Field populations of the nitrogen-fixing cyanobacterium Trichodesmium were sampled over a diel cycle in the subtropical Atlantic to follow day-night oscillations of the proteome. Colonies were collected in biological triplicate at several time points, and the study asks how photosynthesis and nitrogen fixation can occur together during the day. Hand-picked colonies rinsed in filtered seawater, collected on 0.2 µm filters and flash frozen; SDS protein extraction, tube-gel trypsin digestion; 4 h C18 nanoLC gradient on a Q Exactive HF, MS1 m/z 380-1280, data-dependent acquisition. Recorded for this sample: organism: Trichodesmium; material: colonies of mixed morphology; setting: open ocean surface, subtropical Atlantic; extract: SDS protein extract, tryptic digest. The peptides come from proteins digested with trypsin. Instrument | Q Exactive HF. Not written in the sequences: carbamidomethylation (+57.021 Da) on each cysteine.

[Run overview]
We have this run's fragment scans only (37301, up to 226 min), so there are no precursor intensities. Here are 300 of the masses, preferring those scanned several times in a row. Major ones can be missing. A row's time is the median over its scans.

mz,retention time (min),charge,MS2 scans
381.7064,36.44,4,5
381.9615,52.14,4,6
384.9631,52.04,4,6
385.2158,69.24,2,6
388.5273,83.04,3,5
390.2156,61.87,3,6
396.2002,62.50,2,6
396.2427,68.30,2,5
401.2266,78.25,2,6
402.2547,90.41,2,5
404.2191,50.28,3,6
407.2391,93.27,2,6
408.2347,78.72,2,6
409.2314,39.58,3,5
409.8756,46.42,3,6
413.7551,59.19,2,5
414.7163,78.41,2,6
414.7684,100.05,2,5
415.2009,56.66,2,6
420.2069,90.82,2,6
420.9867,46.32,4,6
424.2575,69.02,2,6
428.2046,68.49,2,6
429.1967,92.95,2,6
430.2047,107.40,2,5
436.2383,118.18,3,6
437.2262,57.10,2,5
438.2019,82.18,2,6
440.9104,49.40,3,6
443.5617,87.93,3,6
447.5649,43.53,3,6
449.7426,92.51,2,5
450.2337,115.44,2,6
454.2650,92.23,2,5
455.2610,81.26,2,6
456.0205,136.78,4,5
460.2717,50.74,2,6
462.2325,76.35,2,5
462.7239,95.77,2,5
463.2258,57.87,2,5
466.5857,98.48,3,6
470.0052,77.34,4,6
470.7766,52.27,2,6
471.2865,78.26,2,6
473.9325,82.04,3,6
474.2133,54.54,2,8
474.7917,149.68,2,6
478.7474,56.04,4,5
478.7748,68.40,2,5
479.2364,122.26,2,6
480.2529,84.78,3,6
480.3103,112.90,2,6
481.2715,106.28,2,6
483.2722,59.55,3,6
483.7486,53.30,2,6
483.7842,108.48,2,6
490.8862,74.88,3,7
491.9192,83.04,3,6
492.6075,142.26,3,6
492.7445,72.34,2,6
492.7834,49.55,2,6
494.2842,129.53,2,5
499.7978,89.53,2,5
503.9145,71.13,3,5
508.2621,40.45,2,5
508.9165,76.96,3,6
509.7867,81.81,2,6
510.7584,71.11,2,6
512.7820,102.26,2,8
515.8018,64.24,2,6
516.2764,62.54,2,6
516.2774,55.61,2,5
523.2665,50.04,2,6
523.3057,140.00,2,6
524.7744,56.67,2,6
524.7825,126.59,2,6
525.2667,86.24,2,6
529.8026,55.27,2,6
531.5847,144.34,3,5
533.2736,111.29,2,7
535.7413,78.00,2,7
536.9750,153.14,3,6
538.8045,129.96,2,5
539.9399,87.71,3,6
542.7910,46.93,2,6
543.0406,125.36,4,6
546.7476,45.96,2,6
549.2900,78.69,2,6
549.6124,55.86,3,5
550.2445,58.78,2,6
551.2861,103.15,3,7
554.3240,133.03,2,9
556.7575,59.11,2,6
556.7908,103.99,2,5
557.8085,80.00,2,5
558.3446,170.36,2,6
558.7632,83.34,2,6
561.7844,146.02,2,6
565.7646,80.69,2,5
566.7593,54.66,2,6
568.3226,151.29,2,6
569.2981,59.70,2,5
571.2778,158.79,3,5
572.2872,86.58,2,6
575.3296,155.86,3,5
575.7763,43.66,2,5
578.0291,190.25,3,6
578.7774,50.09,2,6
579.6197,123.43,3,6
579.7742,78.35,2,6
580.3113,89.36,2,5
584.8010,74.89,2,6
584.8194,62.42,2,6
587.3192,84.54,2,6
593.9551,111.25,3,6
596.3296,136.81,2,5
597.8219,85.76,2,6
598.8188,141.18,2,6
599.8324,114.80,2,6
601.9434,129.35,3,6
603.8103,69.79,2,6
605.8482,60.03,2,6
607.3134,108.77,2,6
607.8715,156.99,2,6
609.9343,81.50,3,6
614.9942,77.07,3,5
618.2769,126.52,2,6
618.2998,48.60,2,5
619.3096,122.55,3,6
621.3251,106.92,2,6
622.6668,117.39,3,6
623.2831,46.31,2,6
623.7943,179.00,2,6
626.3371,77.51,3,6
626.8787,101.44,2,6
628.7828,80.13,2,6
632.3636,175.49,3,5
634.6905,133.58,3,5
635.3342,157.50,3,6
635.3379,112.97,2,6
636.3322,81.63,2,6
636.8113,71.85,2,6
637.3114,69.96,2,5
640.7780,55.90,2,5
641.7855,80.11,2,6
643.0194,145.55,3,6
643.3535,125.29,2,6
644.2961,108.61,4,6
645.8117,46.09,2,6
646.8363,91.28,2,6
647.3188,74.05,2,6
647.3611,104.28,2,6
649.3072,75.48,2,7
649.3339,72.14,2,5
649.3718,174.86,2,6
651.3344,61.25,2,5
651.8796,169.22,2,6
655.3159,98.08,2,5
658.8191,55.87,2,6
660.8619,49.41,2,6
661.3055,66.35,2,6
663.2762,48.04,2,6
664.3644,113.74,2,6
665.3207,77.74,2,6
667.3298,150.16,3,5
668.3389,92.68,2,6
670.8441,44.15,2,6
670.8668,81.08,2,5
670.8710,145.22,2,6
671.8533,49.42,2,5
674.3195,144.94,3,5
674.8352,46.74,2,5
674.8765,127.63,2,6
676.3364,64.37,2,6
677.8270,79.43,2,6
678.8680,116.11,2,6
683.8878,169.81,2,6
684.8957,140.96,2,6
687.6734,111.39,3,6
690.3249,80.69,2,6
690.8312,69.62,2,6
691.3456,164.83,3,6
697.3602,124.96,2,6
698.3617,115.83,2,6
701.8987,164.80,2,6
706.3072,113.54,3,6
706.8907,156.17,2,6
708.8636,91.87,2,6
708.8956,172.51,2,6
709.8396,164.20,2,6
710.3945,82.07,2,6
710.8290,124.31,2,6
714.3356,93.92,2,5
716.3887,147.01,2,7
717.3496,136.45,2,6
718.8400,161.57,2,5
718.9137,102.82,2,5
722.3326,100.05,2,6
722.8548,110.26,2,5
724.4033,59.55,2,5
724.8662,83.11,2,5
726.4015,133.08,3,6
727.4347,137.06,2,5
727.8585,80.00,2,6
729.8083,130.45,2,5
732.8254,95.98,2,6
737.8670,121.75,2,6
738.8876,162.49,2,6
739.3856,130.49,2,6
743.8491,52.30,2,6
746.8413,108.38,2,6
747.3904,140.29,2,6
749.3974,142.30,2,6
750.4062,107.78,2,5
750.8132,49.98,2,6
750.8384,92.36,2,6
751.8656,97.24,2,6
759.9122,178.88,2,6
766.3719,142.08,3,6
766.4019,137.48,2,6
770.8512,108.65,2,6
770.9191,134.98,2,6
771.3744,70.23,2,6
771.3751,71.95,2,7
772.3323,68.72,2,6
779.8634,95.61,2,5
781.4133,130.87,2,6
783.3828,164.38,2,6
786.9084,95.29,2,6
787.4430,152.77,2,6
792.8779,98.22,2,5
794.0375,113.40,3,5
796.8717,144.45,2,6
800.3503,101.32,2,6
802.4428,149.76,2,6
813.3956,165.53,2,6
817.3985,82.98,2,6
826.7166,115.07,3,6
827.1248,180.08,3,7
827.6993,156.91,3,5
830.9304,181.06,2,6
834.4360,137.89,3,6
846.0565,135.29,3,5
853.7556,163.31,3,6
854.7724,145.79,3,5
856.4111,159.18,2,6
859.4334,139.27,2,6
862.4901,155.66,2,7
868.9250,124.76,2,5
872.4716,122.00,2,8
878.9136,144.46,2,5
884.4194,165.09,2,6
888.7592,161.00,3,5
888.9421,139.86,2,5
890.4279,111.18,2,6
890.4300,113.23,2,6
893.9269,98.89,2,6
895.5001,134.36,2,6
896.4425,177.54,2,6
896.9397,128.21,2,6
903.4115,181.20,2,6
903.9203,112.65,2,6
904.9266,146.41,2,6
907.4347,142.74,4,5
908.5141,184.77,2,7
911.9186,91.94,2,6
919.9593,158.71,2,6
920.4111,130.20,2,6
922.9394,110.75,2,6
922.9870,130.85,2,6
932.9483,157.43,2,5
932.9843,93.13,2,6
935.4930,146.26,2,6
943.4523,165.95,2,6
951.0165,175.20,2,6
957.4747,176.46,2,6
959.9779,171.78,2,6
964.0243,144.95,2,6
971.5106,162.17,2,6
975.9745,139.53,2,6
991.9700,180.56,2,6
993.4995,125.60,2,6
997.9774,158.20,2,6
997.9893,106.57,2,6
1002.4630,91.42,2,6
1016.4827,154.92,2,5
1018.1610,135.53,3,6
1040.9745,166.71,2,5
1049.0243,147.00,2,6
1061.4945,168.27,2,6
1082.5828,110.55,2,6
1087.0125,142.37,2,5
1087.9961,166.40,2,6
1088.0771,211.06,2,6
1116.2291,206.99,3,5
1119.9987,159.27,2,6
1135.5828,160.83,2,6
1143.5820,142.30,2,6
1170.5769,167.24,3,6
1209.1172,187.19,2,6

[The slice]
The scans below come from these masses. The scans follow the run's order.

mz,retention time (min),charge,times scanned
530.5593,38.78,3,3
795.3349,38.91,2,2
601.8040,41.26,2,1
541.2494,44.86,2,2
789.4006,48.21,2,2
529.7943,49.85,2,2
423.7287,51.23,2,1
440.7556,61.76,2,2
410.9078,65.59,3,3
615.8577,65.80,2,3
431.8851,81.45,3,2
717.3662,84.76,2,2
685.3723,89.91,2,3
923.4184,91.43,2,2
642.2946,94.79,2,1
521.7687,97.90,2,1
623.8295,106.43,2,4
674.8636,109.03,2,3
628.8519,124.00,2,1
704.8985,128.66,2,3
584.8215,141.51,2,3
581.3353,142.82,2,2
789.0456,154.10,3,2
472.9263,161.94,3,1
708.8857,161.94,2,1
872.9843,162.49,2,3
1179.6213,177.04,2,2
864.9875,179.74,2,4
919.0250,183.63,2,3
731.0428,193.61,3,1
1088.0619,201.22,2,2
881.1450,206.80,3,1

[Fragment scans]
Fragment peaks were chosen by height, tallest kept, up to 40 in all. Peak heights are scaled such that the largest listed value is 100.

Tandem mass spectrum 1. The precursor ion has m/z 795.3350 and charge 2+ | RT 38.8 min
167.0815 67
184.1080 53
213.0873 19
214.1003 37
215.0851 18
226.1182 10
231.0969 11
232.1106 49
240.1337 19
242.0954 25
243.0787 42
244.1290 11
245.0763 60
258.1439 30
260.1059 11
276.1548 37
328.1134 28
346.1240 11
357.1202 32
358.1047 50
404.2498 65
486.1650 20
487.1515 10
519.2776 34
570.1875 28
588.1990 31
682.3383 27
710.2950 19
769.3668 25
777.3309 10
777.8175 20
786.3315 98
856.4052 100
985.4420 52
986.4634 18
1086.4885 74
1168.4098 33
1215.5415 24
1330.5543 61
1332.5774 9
Fragment matches:
mz,ion
276.1548,y2
404.2498,y3
519.2776,y4
682.3383,y5
769.3668,y6
856.4052,y7
1330.5543,y11
260.1059,b2
258.1439,y2-H2O
242.0954,b2-H2O
243.0787,b2-NH3
1168.4098,b10-H2O
232.1106,a2
786.3315,p-H2O(2+)
213.0873,internal-ET-H2O
231.0969,internal-ET
244.1290,internal-DK
328.1134,internal-ETD-H2O
346.1240,internal-ETD
Best candidate: QMEETDSSYDKEK
Match confidence: secure, 99%

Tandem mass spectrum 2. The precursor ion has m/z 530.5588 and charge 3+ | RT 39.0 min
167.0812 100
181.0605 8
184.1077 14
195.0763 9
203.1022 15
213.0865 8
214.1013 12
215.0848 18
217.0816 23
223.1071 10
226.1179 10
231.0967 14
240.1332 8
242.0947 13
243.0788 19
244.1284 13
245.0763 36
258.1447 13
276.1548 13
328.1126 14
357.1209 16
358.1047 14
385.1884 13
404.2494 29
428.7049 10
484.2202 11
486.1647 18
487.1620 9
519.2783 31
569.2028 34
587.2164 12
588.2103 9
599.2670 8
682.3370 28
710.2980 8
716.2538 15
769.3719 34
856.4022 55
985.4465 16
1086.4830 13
The same neutral mass as scan 1, in a different charge state and at about the same time. Recurring here: that scan's y2, y3, y4, y5, y6 and y7.
Fragment matches:
mz,ion
276.1548,y2
404.2494,y3
519.2783,y4
682.3370,y5
769.3719,y6
385.1884,y6(2+)
856.4022,y7
428.7049,y7(2+)
258.1447,y2-H2O
242.0947,b2-H2O
243.0788,b2-NH3
716.2538,b6-H2O
Best candidate: QMEETDSSYDKEK
Match confidence: secure, 99%

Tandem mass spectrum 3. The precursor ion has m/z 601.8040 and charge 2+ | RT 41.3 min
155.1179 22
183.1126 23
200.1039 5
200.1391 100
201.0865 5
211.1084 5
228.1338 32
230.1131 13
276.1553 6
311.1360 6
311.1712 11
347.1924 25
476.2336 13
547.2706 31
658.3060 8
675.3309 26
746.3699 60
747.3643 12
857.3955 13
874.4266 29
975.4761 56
Fragment matches:
mz,ion
276.1553,y2
347.1924,y3
476.2336,y4
675.3309,y6
746.3699,y7
874.4266,y8
200.1391,b2
658.3060,y6-NH3
857.3955,y8-NH3
183.1126,b2-NH3
311.1712,b3-H2O
200.1039,internal-QA
201.0865,internal-EA
Best candidate: AKEQAAQEAEK
Match confidence: secure, 99%

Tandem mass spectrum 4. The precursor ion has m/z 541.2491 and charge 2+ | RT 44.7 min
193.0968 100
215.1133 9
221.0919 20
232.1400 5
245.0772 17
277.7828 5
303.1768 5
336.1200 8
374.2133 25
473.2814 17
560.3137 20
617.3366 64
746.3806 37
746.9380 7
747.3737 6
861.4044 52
Fragment matches:
mz,ion
232.1400,y2
303.1768,y3
374.2133,y4
473.2814,y5
560.3137,y6
617.3366,y7
746.3806,y8
861.4044,y9
221.0919,b2
336.1200,b3
215.1133,y2-NH3
193.0968,a2
245.0772,internal-DE
Best candidate: GYDEGSVAAGR
Match confidence: secure, 99%

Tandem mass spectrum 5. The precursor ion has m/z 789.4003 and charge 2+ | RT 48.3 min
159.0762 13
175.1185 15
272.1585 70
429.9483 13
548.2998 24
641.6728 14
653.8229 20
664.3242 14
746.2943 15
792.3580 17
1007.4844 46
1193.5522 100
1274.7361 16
Fragment matches:
mz,ion
175.1185,y1
548.2998,y4
792.3580,y6
1007.4844,y8
1193.5522,y10
653.8229,y11(2+)
159.0762,b2
272.1585,b3
Best candidate: TGLIGESKEDNMKR
Match confidence: secure, 99%

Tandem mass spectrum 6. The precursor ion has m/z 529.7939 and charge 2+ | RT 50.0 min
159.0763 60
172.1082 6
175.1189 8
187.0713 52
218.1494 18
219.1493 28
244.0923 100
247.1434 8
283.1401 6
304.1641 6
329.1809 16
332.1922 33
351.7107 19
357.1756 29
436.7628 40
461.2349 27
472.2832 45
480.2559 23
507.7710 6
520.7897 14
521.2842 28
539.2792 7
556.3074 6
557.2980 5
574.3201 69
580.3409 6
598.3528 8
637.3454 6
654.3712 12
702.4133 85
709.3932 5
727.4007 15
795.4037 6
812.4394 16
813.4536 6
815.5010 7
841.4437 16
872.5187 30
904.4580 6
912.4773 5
Fragment matches:
mz,ion
218.1494,y2
332.1922,y3
461.2349,y4
574.3201,y5
702.4133,y6
351.7107,y6(2+)
815.5010,y7
872.5187,y8
436.7628,y8(2+)
472.2832,y9(2+)
187.0713,b2
244.0923,b3
357.1756,b4
598.3528,b6
727.4007,b7
841.4437,b8
912.4773,b9
556.3074,y5-H2O
557.2980,y5-NH3
580.3409,b6-H2O
709.3932,b7-H2O
159.0763,a2
329.1809,a4
520.7897,p-H2O(2+)
521.2842,p-NH3(2+)
Best candidate: DAGLKLENAK
Match confidence: secure, 99%

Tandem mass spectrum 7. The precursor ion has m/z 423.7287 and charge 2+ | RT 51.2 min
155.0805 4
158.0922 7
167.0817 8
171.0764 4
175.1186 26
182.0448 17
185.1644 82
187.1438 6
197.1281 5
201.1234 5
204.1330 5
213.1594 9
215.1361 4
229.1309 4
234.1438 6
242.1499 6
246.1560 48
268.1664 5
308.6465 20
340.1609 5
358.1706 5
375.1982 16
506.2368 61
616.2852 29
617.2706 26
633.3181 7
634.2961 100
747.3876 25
Fragment matches:
mz,ion
175.1186,y1
246.1560,y2
375.1982,y3
506.2368,y4
634.2961,y5
747.3876,y6
213.1594,b2
158.0922,y1-NH3
229.1309,y2-NH3
358.1706,y3-NH3
616.2852,y5-H2O
617.2706,y5-NH3
308.6465,y5-H2O(2+)
185.1644,a2
242.1499,internal-LQ
Best candidate: VLQMEAR
Match confidence: secure, 99%

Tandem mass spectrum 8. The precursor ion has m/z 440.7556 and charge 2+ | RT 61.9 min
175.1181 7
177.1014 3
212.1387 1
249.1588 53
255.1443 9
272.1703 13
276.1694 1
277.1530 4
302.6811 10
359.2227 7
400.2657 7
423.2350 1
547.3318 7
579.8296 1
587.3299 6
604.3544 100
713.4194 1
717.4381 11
Fragment matches:
mz,ion
175.1181,y1
272.1703,y2
400.2657,y3
547.3318,y4
604.3544,y5
302.6811,y5(2+)
717.4381,y6
359.2227,y6(2+)
277.1530,b2
255.1443,y2-NH3
587.3299,y5-NH3
249.1588,a2
276.1694,internal-FK
Best candidate: YIGFKPR
Match confidence: secure, 99%

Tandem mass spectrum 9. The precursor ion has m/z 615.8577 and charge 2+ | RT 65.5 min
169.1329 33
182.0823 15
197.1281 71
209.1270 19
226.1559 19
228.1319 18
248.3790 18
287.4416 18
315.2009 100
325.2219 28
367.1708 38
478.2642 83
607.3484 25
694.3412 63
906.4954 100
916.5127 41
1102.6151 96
Fragment matches:
mz,ion
315.2009,y3
478.2642,y4
694.3412,y6
906.4954,y8
1102.6151,y10
226.1559,b2
325.2219,b3
916.5127,b8
209.1270,b2-NH3
607.3484,p-NH3(2+)
169.1329,internal-PV-CO
197.1281,internal-PV
Best candidate: KPVIVTDYPAK
Match confidence: secure, 99%

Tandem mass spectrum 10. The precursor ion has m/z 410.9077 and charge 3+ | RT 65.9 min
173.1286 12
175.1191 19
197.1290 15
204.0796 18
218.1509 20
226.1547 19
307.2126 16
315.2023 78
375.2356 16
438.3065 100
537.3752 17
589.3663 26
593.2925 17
Fragment matches:
mz,ion
218.1509,y2
315.2023,y3
593.2925,y5
226.1547,b2
438.3065,b4
537.3752,b5
307.2126,b3-H2O
197.1290,internal-PV
Best candidate: KPVIVTDYPAK
Match confidence: secure, 99%

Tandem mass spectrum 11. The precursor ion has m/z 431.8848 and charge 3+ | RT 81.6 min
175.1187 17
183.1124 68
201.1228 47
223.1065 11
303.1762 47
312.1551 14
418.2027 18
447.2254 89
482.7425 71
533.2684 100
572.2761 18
Fragment matches: -
Best candidate: none found

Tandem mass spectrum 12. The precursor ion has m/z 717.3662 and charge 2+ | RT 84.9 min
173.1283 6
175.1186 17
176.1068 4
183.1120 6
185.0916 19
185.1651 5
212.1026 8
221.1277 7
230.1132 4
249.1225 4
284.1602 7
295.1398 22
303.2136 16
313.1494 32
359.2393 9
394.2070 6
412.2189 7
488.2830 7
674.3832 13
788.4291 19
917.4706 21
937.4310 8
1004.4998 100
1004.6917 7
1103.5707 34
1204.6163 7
Fragment matches:
mz,ion
175.1186,y1
359.2393,y3
488.2830,y4
674.3832,y6
788.4291,y7
917.4706,y8
1004.4998,y9
1103.5707,y10
1204.6163,y11
230.1132,b3
212.1026,b3-H2O
313.1494,b4-H2O
412.2189,b5-H2O
Best candidate: GATTVSENSVEAIR
Match confidence: secure, 99%

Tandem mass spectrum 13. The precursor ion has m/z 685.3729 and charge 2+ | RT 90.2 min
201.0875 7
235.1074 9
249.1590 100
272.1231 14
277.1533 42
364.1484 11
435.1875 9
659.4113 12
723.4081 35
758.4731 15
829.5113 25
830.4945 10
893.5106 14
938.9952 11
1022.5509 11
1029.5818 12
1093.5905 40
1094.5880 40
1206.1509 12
Fragment matches:
mz,ion
723.4081,y6
893.5106,y8
1022.5509,y9
1093.5905,y10
277.1533,b2
659.4113,y6-CH4SO
758.4731,y7-CH4SO
829.5113,y8-CH4SO
249.1590,a2
201.0875,internal-AE
235.1074,internal-YA
272.1231,internal-AEA
364.1484,internal-YAE
435.1875,internal-YAEA
1094.5880,y10 13C
Best candidate: IYAEAVLSM(+15.99)TKK
Match confidence: probable, 85%
Lower-ranked matches: anything else (outside chance, 15%)

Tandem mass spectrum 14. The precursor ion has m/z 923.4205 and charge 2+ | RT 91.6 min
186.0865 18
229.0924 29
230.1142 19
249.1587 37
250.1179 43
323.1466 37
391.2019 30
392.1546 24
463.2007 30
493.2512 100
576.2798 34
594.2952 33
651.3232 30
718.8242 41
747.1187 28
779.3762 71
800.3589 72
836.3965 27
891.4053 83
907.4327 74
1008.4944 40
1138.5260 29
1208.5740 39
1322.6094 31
Fragment matches:
mz,ion
186.0865,b2
323.1466,b3
493.2512,b5
594.2952,b6
651.3232,b7
779.3762,b8
836.3965,b9
907.4327,b10
1008.4944,b11
1208.5740,b13
1322.6094,b14
718.8242,b15(2+)
800.3589,b16(2+)
576.2798,b6-H2O
229.0924,internal-NN
230.1142,internal-GAT
392.1546,internal-NNY
Best candidate: ANHGITGQGATEANNYID
Match confidence: secure, 99%

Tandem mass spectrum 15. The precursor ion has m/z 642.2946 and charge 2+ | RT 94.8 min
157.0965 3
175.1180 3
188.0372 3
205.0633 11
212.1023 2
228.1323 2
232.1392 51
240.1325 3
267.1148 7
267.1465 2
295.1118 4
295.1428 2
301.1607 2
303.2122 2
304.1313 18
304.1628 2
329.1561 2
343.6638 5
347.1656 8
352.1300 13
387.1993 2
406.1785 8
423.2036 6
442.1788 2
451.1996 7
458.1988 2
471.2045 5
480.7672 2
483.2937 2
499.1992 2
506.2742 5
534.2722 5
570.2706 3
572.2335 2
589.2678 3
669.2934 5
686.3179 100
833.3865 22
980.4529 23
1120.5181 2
Fragment matches:
mz,ion
175.1180,y1
232.1392,y2
347.1656,y3
589.2678,y5
686.3179,y6
343.6638,y6(2+)
833.3865,y7
980.4529,y8
157.0965,b2
304.1313,b3
451.1996,b4
329.1561,y3-H2O
458.1988,y4-NH3
669.2934,y6-NH3
1120.5181,y10-CH4SO
240.1325,b3-CH4SO
387.1993,b4-CH4SO
534.2722,b5-CH4SO
423.2036,a4
205.0633,internal-GM(+15.99)
212.1023,internal-PN
267.1148,internal-M(+15.99)F-CO
267.1465,internal-FF-CO
295.1118,internal-M(+15.99)F
295.1428,internal-FF
352.1300,internal-GM(+15.99)F
442.1788,internal-M(+15.99)FF
499.1992,internal-GM(+15.99)FF
Best candidate: VGM(+15.99)FFPNQN(+0.98)GR
Match confidence: secure, 99%

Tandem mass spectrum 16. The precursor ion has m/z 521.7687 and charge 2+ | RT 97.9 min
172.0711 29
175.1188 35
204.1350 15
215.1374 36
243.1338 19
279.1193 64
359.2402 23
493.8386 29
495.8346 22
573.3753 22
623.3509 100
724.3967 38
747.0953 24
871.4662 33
Fragment matches:
mz,ion
175.1188,y1
359.2402,y3
623.3509,y5
724.3967,y6
871.4662,y7
172.0711,b2
Best candidate: GNFTTYAIR
Match confidence: secure, 99%

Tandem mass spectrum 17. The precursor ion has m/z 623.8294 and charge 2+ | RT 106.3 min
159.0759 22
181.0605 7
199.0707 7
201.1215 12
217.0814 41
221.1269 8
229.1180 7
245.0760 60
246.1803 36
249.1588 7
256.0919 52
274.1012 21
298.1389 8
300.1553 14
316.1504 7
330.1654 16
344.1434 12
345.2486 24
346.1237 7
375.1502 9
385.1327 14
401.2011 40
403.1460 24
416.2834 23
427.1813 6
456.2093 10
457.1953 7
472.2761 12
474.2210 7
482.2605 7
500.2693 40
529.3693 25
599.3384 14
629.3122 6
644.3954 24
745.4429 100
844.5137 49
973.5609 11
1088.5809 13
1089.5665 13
Fragment matches:
mz,ion
246.1803,y2
345.2486,y3
416.2834,y4
529.3693,y5
644.3954,y6
745.4429,y7
844.5137,y8
973.5609,y9
1088.5809,y10
159.0759,b2
274.1012,b3
403.1460,b4
256.0919,b3-H2O
385.1327,b4-H2O
375.1502,a4
199.0707,internal-TD-H2O
201.1215,internal-VT
217.0814,internal-TD
229.1180,internal-EV
245.0760,internal-DE
298.1389,internal-VTD-H2O
300.1553,internal-DLA
316.1504,internal-VTD
330.1654,internal-EVT
344.1434,internal-DEV
346.1237,internal-TDE
401.2011,internal-TDLA
Best candidate: GTDEVTDLAVVK
Match confidence: secure, 99%

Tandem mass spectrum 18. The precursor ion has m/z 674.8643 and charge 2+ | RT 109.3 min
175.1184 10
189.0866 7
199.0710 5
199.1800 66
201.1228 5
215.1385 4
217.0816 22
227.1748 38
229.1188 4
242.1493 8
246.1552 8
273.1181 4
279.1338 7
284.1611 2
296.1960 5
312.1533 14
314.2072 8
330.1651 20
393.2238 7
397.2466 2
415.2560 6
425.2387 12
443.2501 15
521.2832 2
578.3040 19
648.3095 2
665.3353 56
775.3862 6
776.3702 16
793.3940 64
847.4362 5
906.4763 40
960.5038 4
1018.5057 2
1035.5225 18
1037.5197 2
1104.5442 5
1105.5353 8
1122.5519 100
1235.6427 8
Fragment matches:
mz,ion
175.1184,y1
246.1552,y2
393.2238,y3
521.2832,y4
578.3040,y5
665.3353,y6
793.3940,y7
906.4763,y8
1035.5225,y9
1122.5519,y10
1235.6427,y11
227.1748,b2
314.2072,b3
443.2501,b4
648.3095,y6-NH3
775.3862,y7-H2O
776.3702,y7-NH3
1104.5442,y10-H2O
1105.5353,y10-NH3
296.1960,b3-H2O
425.2387,b4-H2O
199.1800,a2
415.2560,a4
189.0866,internal-SE-CO
199.0710,internal-SE-H2O
201.1228,internal-LS
217.0816,internal-SE
242.1493,internal-IQ
273.1181,internal-QSG
312.1533,internal-LSE-H2O
330.1651,internal-LSE
Best candidate: ILSEIQSGQFAR
Match confidence: secure, 99%

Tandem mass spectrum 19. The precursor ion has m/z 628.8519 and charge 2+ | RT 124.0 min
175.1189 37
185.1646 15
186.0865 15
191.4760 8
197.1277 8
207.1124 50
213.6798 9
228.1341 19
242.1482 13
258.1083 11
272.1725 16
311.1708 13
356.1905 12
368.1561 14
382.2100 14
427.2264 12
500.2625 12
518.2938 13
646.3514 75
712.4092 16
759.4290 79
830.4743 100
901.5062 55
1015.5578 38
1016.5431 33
Fragment matches:
mz,ion
175.1189,y1
518.2938,y4
646.3514,y5
759.4290,y6
830.4743,y7
901.5062,y8
1015.5578,y9
242.1482,b3
356.1905,b4
427.2264,b5
186.0865,internal-NA
228.1341,internal-LN
Best candidate: AGLNAAIQTIER
Match confidence: secure, 99%

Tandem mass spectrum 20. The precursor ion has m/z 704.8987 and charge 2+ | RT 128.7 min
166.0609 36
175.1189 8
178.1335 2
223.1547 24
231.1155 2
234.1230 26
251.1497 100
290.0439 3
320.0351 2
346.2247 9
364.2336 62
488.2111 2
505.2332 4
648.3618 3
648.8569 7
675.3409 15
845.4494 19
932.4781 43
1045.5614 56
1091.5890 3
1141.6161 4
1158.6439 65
Fragment matches:
mz,ion
175.1189,y1
505.2332,y4
675.3409,y6
845.4494,y8
932.4781,y9
1045.5614,y10
1158.6439,y11
648.3618,y12(2+)
251.1497,b2
364.2336,b3
488.2111,y4-NH3
1141.6161,y11-NH3
346.2247,b3-H2O
223.1547,a2
Best candidate: IHLLSGLGINSER
Match confidence: secure, 99%

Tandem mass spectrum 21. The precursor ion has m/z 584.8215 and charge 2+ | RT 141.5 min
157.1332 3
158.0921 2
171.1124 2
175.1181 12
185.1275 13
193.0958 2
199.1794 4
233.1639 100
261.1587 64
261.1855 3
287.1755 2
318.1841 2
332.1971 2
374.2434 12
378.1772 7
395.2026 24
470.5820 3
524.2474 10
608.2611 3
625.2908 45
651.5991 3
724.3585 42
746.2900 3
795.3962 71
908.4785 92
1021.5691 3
Fragment matches:
mz,ion
175.1181,y1
395.2026,y3
524.2474,y4
625.2908,y5
724.3585,y6
795.3962,y7
908.4785,y8
1021.5691,y9
261.1587,b2
374.2434,b3
158.0921,y1-NH3
378.1772,y3-NH3
608.2611,y5-NH3
233.1639,a2
157.1332,internal-LA-CO
171.1124,internal-AV
185.1275,internal-LA
Best candidate: FLLAVTT(+27.99)GYR
Match confidence: probable, 85%
Lower-ranked matches: anything else (outside chance, 15%)

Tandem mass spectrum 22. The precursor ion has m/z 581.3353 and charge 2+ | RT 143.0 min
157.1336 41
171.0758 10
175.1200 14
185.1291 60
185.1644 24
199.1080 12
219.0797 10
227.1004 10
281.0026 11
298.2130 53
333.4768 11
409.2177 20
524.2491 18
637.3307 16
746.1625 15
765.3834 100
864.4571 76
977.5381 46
Fragment matches:
mz,ion
175.1200,y1
409.2177,y3
524.2491,y4
637.3307,y5
765.3834,y6
864.4571,y7
977.5381,y8
185.1291,b2
298.2130,b3
157.1336,a2
Best candidate: ALLVQLDAYR
Match confidence: secure, 99%

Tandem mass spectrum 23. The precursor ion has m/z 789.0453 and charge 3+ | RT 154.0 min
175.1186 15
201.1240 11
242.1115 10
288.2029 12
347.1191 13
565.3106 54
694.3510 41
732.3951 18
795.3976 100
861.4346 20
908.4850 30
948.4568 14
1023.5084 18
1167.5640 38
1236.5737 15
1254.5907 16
Fragment matches:
mz,ion
175.1186,y1
288.2029,y2
565.3106,y4
694.3510,y5
795.3976,y6
908.4850,y7
1023.5084,y8
1167.5640,y10
1254.5907,y11
732.3951,b6
861.4346,b7
1236.5737,y11-H2O
347.1191,internal-SGSD
Best candidate: KFDELVESYSGSDLTEYNLR
Match confidence: secure, 99%

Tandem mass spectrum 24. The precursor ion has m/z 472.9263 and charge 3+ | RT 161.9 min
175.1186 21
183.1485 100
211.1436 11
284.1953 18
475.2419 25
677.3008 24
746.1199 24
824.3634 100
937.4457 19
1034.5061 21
Fragment matches:
mz,ion
175.1186,y1
475.2419,y3
677.3008,y5
824.3634,y6
937.4457,y7
1034.5061,y8
284.1953,b3
183.1485,internal-PI-CO
211.1436,internal-PI
Best candidate: GLIVPIFSDYHR
Match confidence: secure, 99%

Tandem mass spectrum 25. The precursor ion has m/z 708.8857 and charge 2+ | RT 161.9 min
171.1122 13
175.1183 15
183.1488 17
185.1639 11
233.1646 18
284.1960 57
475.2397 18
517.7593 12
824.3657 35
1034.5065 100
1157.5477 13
The same neutral mass as scan 24, in a different charge state and at about the same time. Recurring here: scan 24's b3, y1, y3, y6 and y8.
Fragment matches:
mz,ion
175.1183,y1
475.2397,y3
824.3657,y6
1034.5065,y8
517.7593,y8(2+)
171.1122,b2
284.1960,b3
Best candidate: GLIVPIFSDYHR
Match confidence: secure, 99%

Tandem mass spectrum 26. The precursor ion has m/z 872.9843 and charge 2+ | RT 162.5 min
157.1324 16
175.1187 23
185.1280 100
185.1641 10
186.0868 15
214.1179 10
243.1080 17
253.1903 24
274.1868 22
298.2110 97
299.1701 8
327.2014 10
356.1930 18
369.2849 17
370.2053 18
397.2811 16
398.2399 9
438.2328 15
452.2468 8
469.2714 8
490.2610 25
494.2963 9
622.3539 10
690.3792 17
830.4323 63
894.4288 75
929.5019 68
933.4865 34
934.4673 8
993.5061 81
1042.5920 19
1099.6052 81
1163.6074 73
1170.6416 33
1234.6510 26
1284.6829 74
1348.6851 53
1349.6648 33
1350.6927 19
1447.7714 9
Fragment matches:
mz,ion
175.1187,y1
274.1868,y2
490.2610,y4
690.3792,y6
894.4288,y8
993.5061,y9
1163.6074,y11
1234.6510,y12
1348.6851,y13
1447.7714,y14
185.1280,b2
298.2110,b3
397.2811,b4
830.4323,y8-CH4SO
929.5019,y9-CH4SO
1042.5920,y10-CH4SO
1099.6052,y11-CH4SO
1170.6416,y12-CH4SO
1284.6829,y13-CH4SO
494.2963,b5-NH3
622.3539,b7-NH3
157.1324,a2
369.2849,a4
186.0868,internal-NA
214.1179,internal-VN
243.1080,internal-NAG
327.2014,internal-LVN
356.1930,internal-NAGI
398.2399,internal-ALVN
Best candidate: IALVNAGIVGM(+15.99)TVSEVR
Match confidence: secure, 99%

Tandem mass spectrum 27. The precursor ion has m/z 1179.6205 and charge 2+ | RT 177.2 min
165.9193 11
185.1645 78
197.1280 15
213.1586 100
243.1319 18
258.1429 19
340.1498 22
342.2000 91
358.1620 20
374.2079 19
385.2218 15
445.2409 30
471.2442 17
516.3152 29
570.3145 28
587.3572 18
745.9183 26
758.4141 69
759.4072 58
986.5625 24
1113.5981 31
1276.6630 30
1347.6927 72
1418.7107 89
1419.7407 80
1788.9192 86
Fragment matches: -
Best candidate: none found

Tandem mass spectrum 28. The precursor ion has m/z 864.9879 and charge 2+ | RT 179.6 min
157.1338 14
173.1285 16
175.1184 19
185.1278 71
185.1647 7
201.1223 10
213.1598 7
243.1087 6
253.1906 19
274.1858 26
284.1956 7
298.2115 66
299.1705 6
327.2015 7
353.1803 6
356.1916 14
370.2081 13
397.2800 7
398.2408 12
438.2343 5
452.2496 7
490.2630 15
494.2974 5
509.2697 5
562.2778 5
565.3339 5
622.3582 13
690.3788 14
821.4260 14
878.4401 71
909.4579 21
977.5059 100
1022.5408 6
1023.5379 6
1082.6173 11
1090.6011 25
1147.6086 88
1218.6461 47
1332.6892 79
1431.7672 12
Compared with scan 26, the neutral mass is about 15.99 Da lighter. The peaks in common include scan 26's b2, b3, b4, y1, y2, y4 and y6. Moved by the same mass: scan 26's y8 to 878.4401, y9 to 977.5059, y11 to 1147.6086, y12 to 1218.6461, y13 to 1332.6892.
Fragment matches:
mz,ion
175.1184,y1
274.1858,y2
490.2630,y4
690.3788,y6
821.4260,y7
878.4401,y8
977.5059,y9
1090.6011,y10
1147.6086,y11
1218.6461,y12
1332.6892,y13
1431.7672,y14
185.1278,b2
298.2115,b3
397.2800,b4
494.2974,b5-NH3
565.3339,b6-NH3
622.3582,b7-NH3
157.1338,a2
173.1285,internal-TV-CO
185.1647,internal-LV-CO
201.1223,internal-TV
213.1598,internal-LV
243.1087,internal-NAG
284.1956,internal-ALV
327.2015,internal-LVN
356.1916,internal-NAGI
398.2408,internal-ALVN
Best candidate: IALVNAGIVGMTVSEVR
Match confidence: secure, 99%

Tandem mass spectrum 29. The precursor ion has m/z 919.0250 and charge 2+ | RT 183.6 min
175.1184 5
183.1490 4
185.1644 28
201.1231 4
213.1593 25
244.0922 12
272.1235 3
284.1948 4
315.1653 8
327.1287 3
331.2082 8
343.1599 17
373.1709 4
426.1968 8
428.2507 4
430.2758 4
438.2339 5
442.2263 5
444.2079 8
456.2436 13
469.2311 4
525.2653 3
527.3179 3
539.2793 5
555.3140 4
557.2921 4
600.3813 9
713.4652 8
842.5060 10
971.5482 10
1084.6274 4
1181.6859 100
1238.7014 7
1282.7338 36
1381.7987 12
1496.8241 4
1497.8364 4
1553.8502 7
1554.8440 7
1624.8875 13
Fragment matches:
mz,ion
175.1184,y1
331.2082,y3
430.2758,y4
600.3813,y6
713.4652,y7
842.5060,y8
971.5482,y9
1084.6274,y10
1181.6859,y11
1282.7338,y12
1381.7987,y13
1496.8241,y14
1553.8502,y15
1624.8875,y16
213.1593,b2
284.1948,b3
456.2436,b5
555.3140,b6
438.2339,b5-H2O
185.1644,a2
428.2507,a5
527.3179,a6
201.1231,internal-VT
244.0922,internal-AGD
272.1235,internal-GDV
343.1599,internal-VAGD
373.1709,internal-GDVT
469.2311,internal-PIEE
1497.8364,y14 13C
1554.8440,y15 13C
Best candidate: IVAGDVTPIEEIGLVGVR
Match confidence: secure, 99%

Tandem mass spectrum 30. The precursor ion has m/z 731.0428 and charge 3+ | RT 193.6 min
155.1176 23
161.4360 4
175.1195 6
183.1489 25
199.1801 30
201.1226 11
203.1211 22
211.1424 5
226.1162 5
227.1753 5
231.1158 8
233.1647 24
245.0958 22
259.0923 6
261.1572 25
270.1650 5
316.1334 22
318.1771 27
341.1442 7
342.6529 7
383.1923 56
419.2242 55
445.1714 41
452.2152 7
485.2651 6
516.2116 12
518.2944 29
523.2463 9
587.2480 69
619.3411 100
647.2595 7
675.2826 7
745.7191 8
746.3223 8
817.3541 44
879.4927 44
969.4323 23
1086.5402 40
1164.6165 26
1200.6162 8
Fragment matches:
mz,ion
261.1572,y2
318.1771,y3
419.2242,y4
518.2944,y5
619.3411,y6
879.4927,y8
1164.6165,y11
231.1158,b2
675.2826,b6
746.3223,b7
817.3541,b8
203.1211,a2
183.1489,internal-PL-CO
201.1226,internal-TV
211.1424,internal-PL
245.0958,internal-PM(+15.99)
316.1334,internal-PM(+15.99)A
383.1923,internal-PLGD
445.1714,internal-PM(+15.99)AE
516.2116,internal-PM(+15.99)AEA
587.2480,internal-PM(+15.99)AEAA
Best candidate: VMPM(+15.99)AEAAPLGDLFITVTGNK
Match confidence: probable, 90%
Lower-ranked matches: VM(+15.99)PMAEAAPLGDLFITVTGNK (outside chance, 5%)

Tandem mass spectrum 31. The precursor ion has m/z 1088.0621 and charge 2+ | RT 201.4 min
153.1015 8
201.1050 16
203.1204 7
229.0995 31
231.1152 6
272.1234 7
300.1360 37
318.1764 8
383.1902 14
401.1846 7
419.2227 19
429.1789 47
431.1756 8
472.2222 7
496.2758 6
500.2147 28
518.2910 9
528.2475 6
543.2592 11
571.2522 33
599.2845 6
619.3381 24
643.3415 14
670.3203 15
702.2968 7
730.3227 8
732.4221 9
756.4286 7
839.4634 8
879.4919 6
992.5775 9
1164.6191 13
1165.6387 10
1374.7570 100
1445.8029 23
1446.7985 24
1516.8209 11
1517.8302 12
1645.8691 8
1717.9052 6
Against scan 30, the neutral mass is about 16.00 Da lighter. The peaks in common include that scan's b2, y3, y4, y5, y6, y8 and y11. Shifted by that mass: that scan's b7 to 730.3227.
Fragment matches:
mz,ion
318.1764,y3
419.2227,y4
518.2910,y5
619.3381,y6
732.4221,y7
879.4919,y8
992.5775,y9
1164.6191,y11
1374.7570,y13
1445.8029,y14
1516.8209,y15
1645.8691,y16
231.1152,b2
730.3227,b7
203.1204,a2
201.1050,internal-MP-CO
229.0995,internal-MP
272.1234,internal-AEA
300.1360,internal-PMA
383.1902,internal-PLGD
429.1789,internal-PMAE
431.1756,internal-MPMA
496.2758,internal-PLGDL
500.2147,internal-PMAEA
571.2522,internal-PMAEAA
643.3415,internal-PLGDLF
1446.7985,y14 13C
1517.8302,y15 13C
Best candidate: VMPMAEAAPLGDLFITVTGNK
Match confidence: secure, 99%

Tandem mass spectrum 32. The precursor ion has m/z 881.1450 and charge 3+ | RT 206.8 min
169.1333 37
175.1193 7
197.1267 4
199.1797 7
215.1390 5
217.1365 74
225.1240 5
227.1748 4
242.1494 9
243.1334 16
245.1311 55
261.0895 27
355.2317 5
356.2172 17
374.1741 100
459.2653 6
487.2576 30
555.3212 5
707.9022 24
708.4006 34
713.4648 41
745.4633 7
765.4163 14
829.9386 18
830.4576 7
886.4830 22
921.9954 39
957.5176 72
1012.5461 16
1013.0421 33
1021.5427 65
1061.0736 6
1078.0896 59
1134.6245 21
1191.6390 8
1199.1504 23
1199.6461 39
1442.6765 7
Fragment matches: -
Best candidate: unknown

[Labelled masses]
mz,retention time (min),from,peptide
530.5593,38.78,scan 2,QMEETDSSYDKEK
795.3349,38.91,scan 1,QMEETDSSYDKEK
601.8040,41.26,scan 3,AKEQAAQEAEK
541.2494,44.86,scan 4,GYDEGSVAAGR
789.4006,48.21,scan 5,TGLIGESKEDNMKR
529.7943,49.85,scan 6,DAGLKLENAK
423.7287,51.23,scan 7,VLQMEAR
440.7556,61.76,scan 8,YIGFKPR
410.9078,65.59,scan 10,KPVIVTDYPAK
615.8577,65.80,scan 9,KPVIVTDYPAK
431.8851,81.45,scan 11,no label
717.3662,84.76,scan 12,GATTVSENSVEAIR
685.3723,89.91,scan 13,IYAEAVLSM(+15.99)TKK
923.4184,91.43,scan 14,ANHGITGQGATEANNYID
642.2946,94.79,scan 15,VGM(+15.99)FFPNQN(+0.98)GR
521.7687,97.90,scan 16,GNFTTYAIR
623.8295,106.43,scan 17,GTDEVTDLAVVK
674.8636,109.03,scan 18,ILSEIQSGQFAR
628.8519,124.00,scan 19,AGLNAAIQTIER
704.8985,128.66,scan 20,IHLLSGLGINSER
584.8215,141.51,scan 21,FLLAVTT(+27.99)GYR
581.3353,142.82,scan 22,ALLVQLDAYR
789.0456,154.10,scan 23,KFDELVESYSGSDLTEYNLR
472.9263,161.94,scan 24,GLIVPIFSDYHR
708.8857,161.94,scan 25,GLIVPIFSDYHR
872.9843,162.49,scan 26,IALVNAGIVGM(+15.99)TVSEVR
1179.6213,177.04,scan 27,no label
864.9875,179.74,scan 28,IALVNAGIVGMTVSEVR
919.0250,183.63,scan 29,IVAGDVTPIEEIGLVGVR
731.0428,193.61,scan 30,VMPM(+15.99)AEAAPLGDLFITVTGNK (site uncertain)
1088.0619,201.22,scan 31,VMPMAEAAPLGDLFITVTGNK
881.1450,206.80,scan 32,no label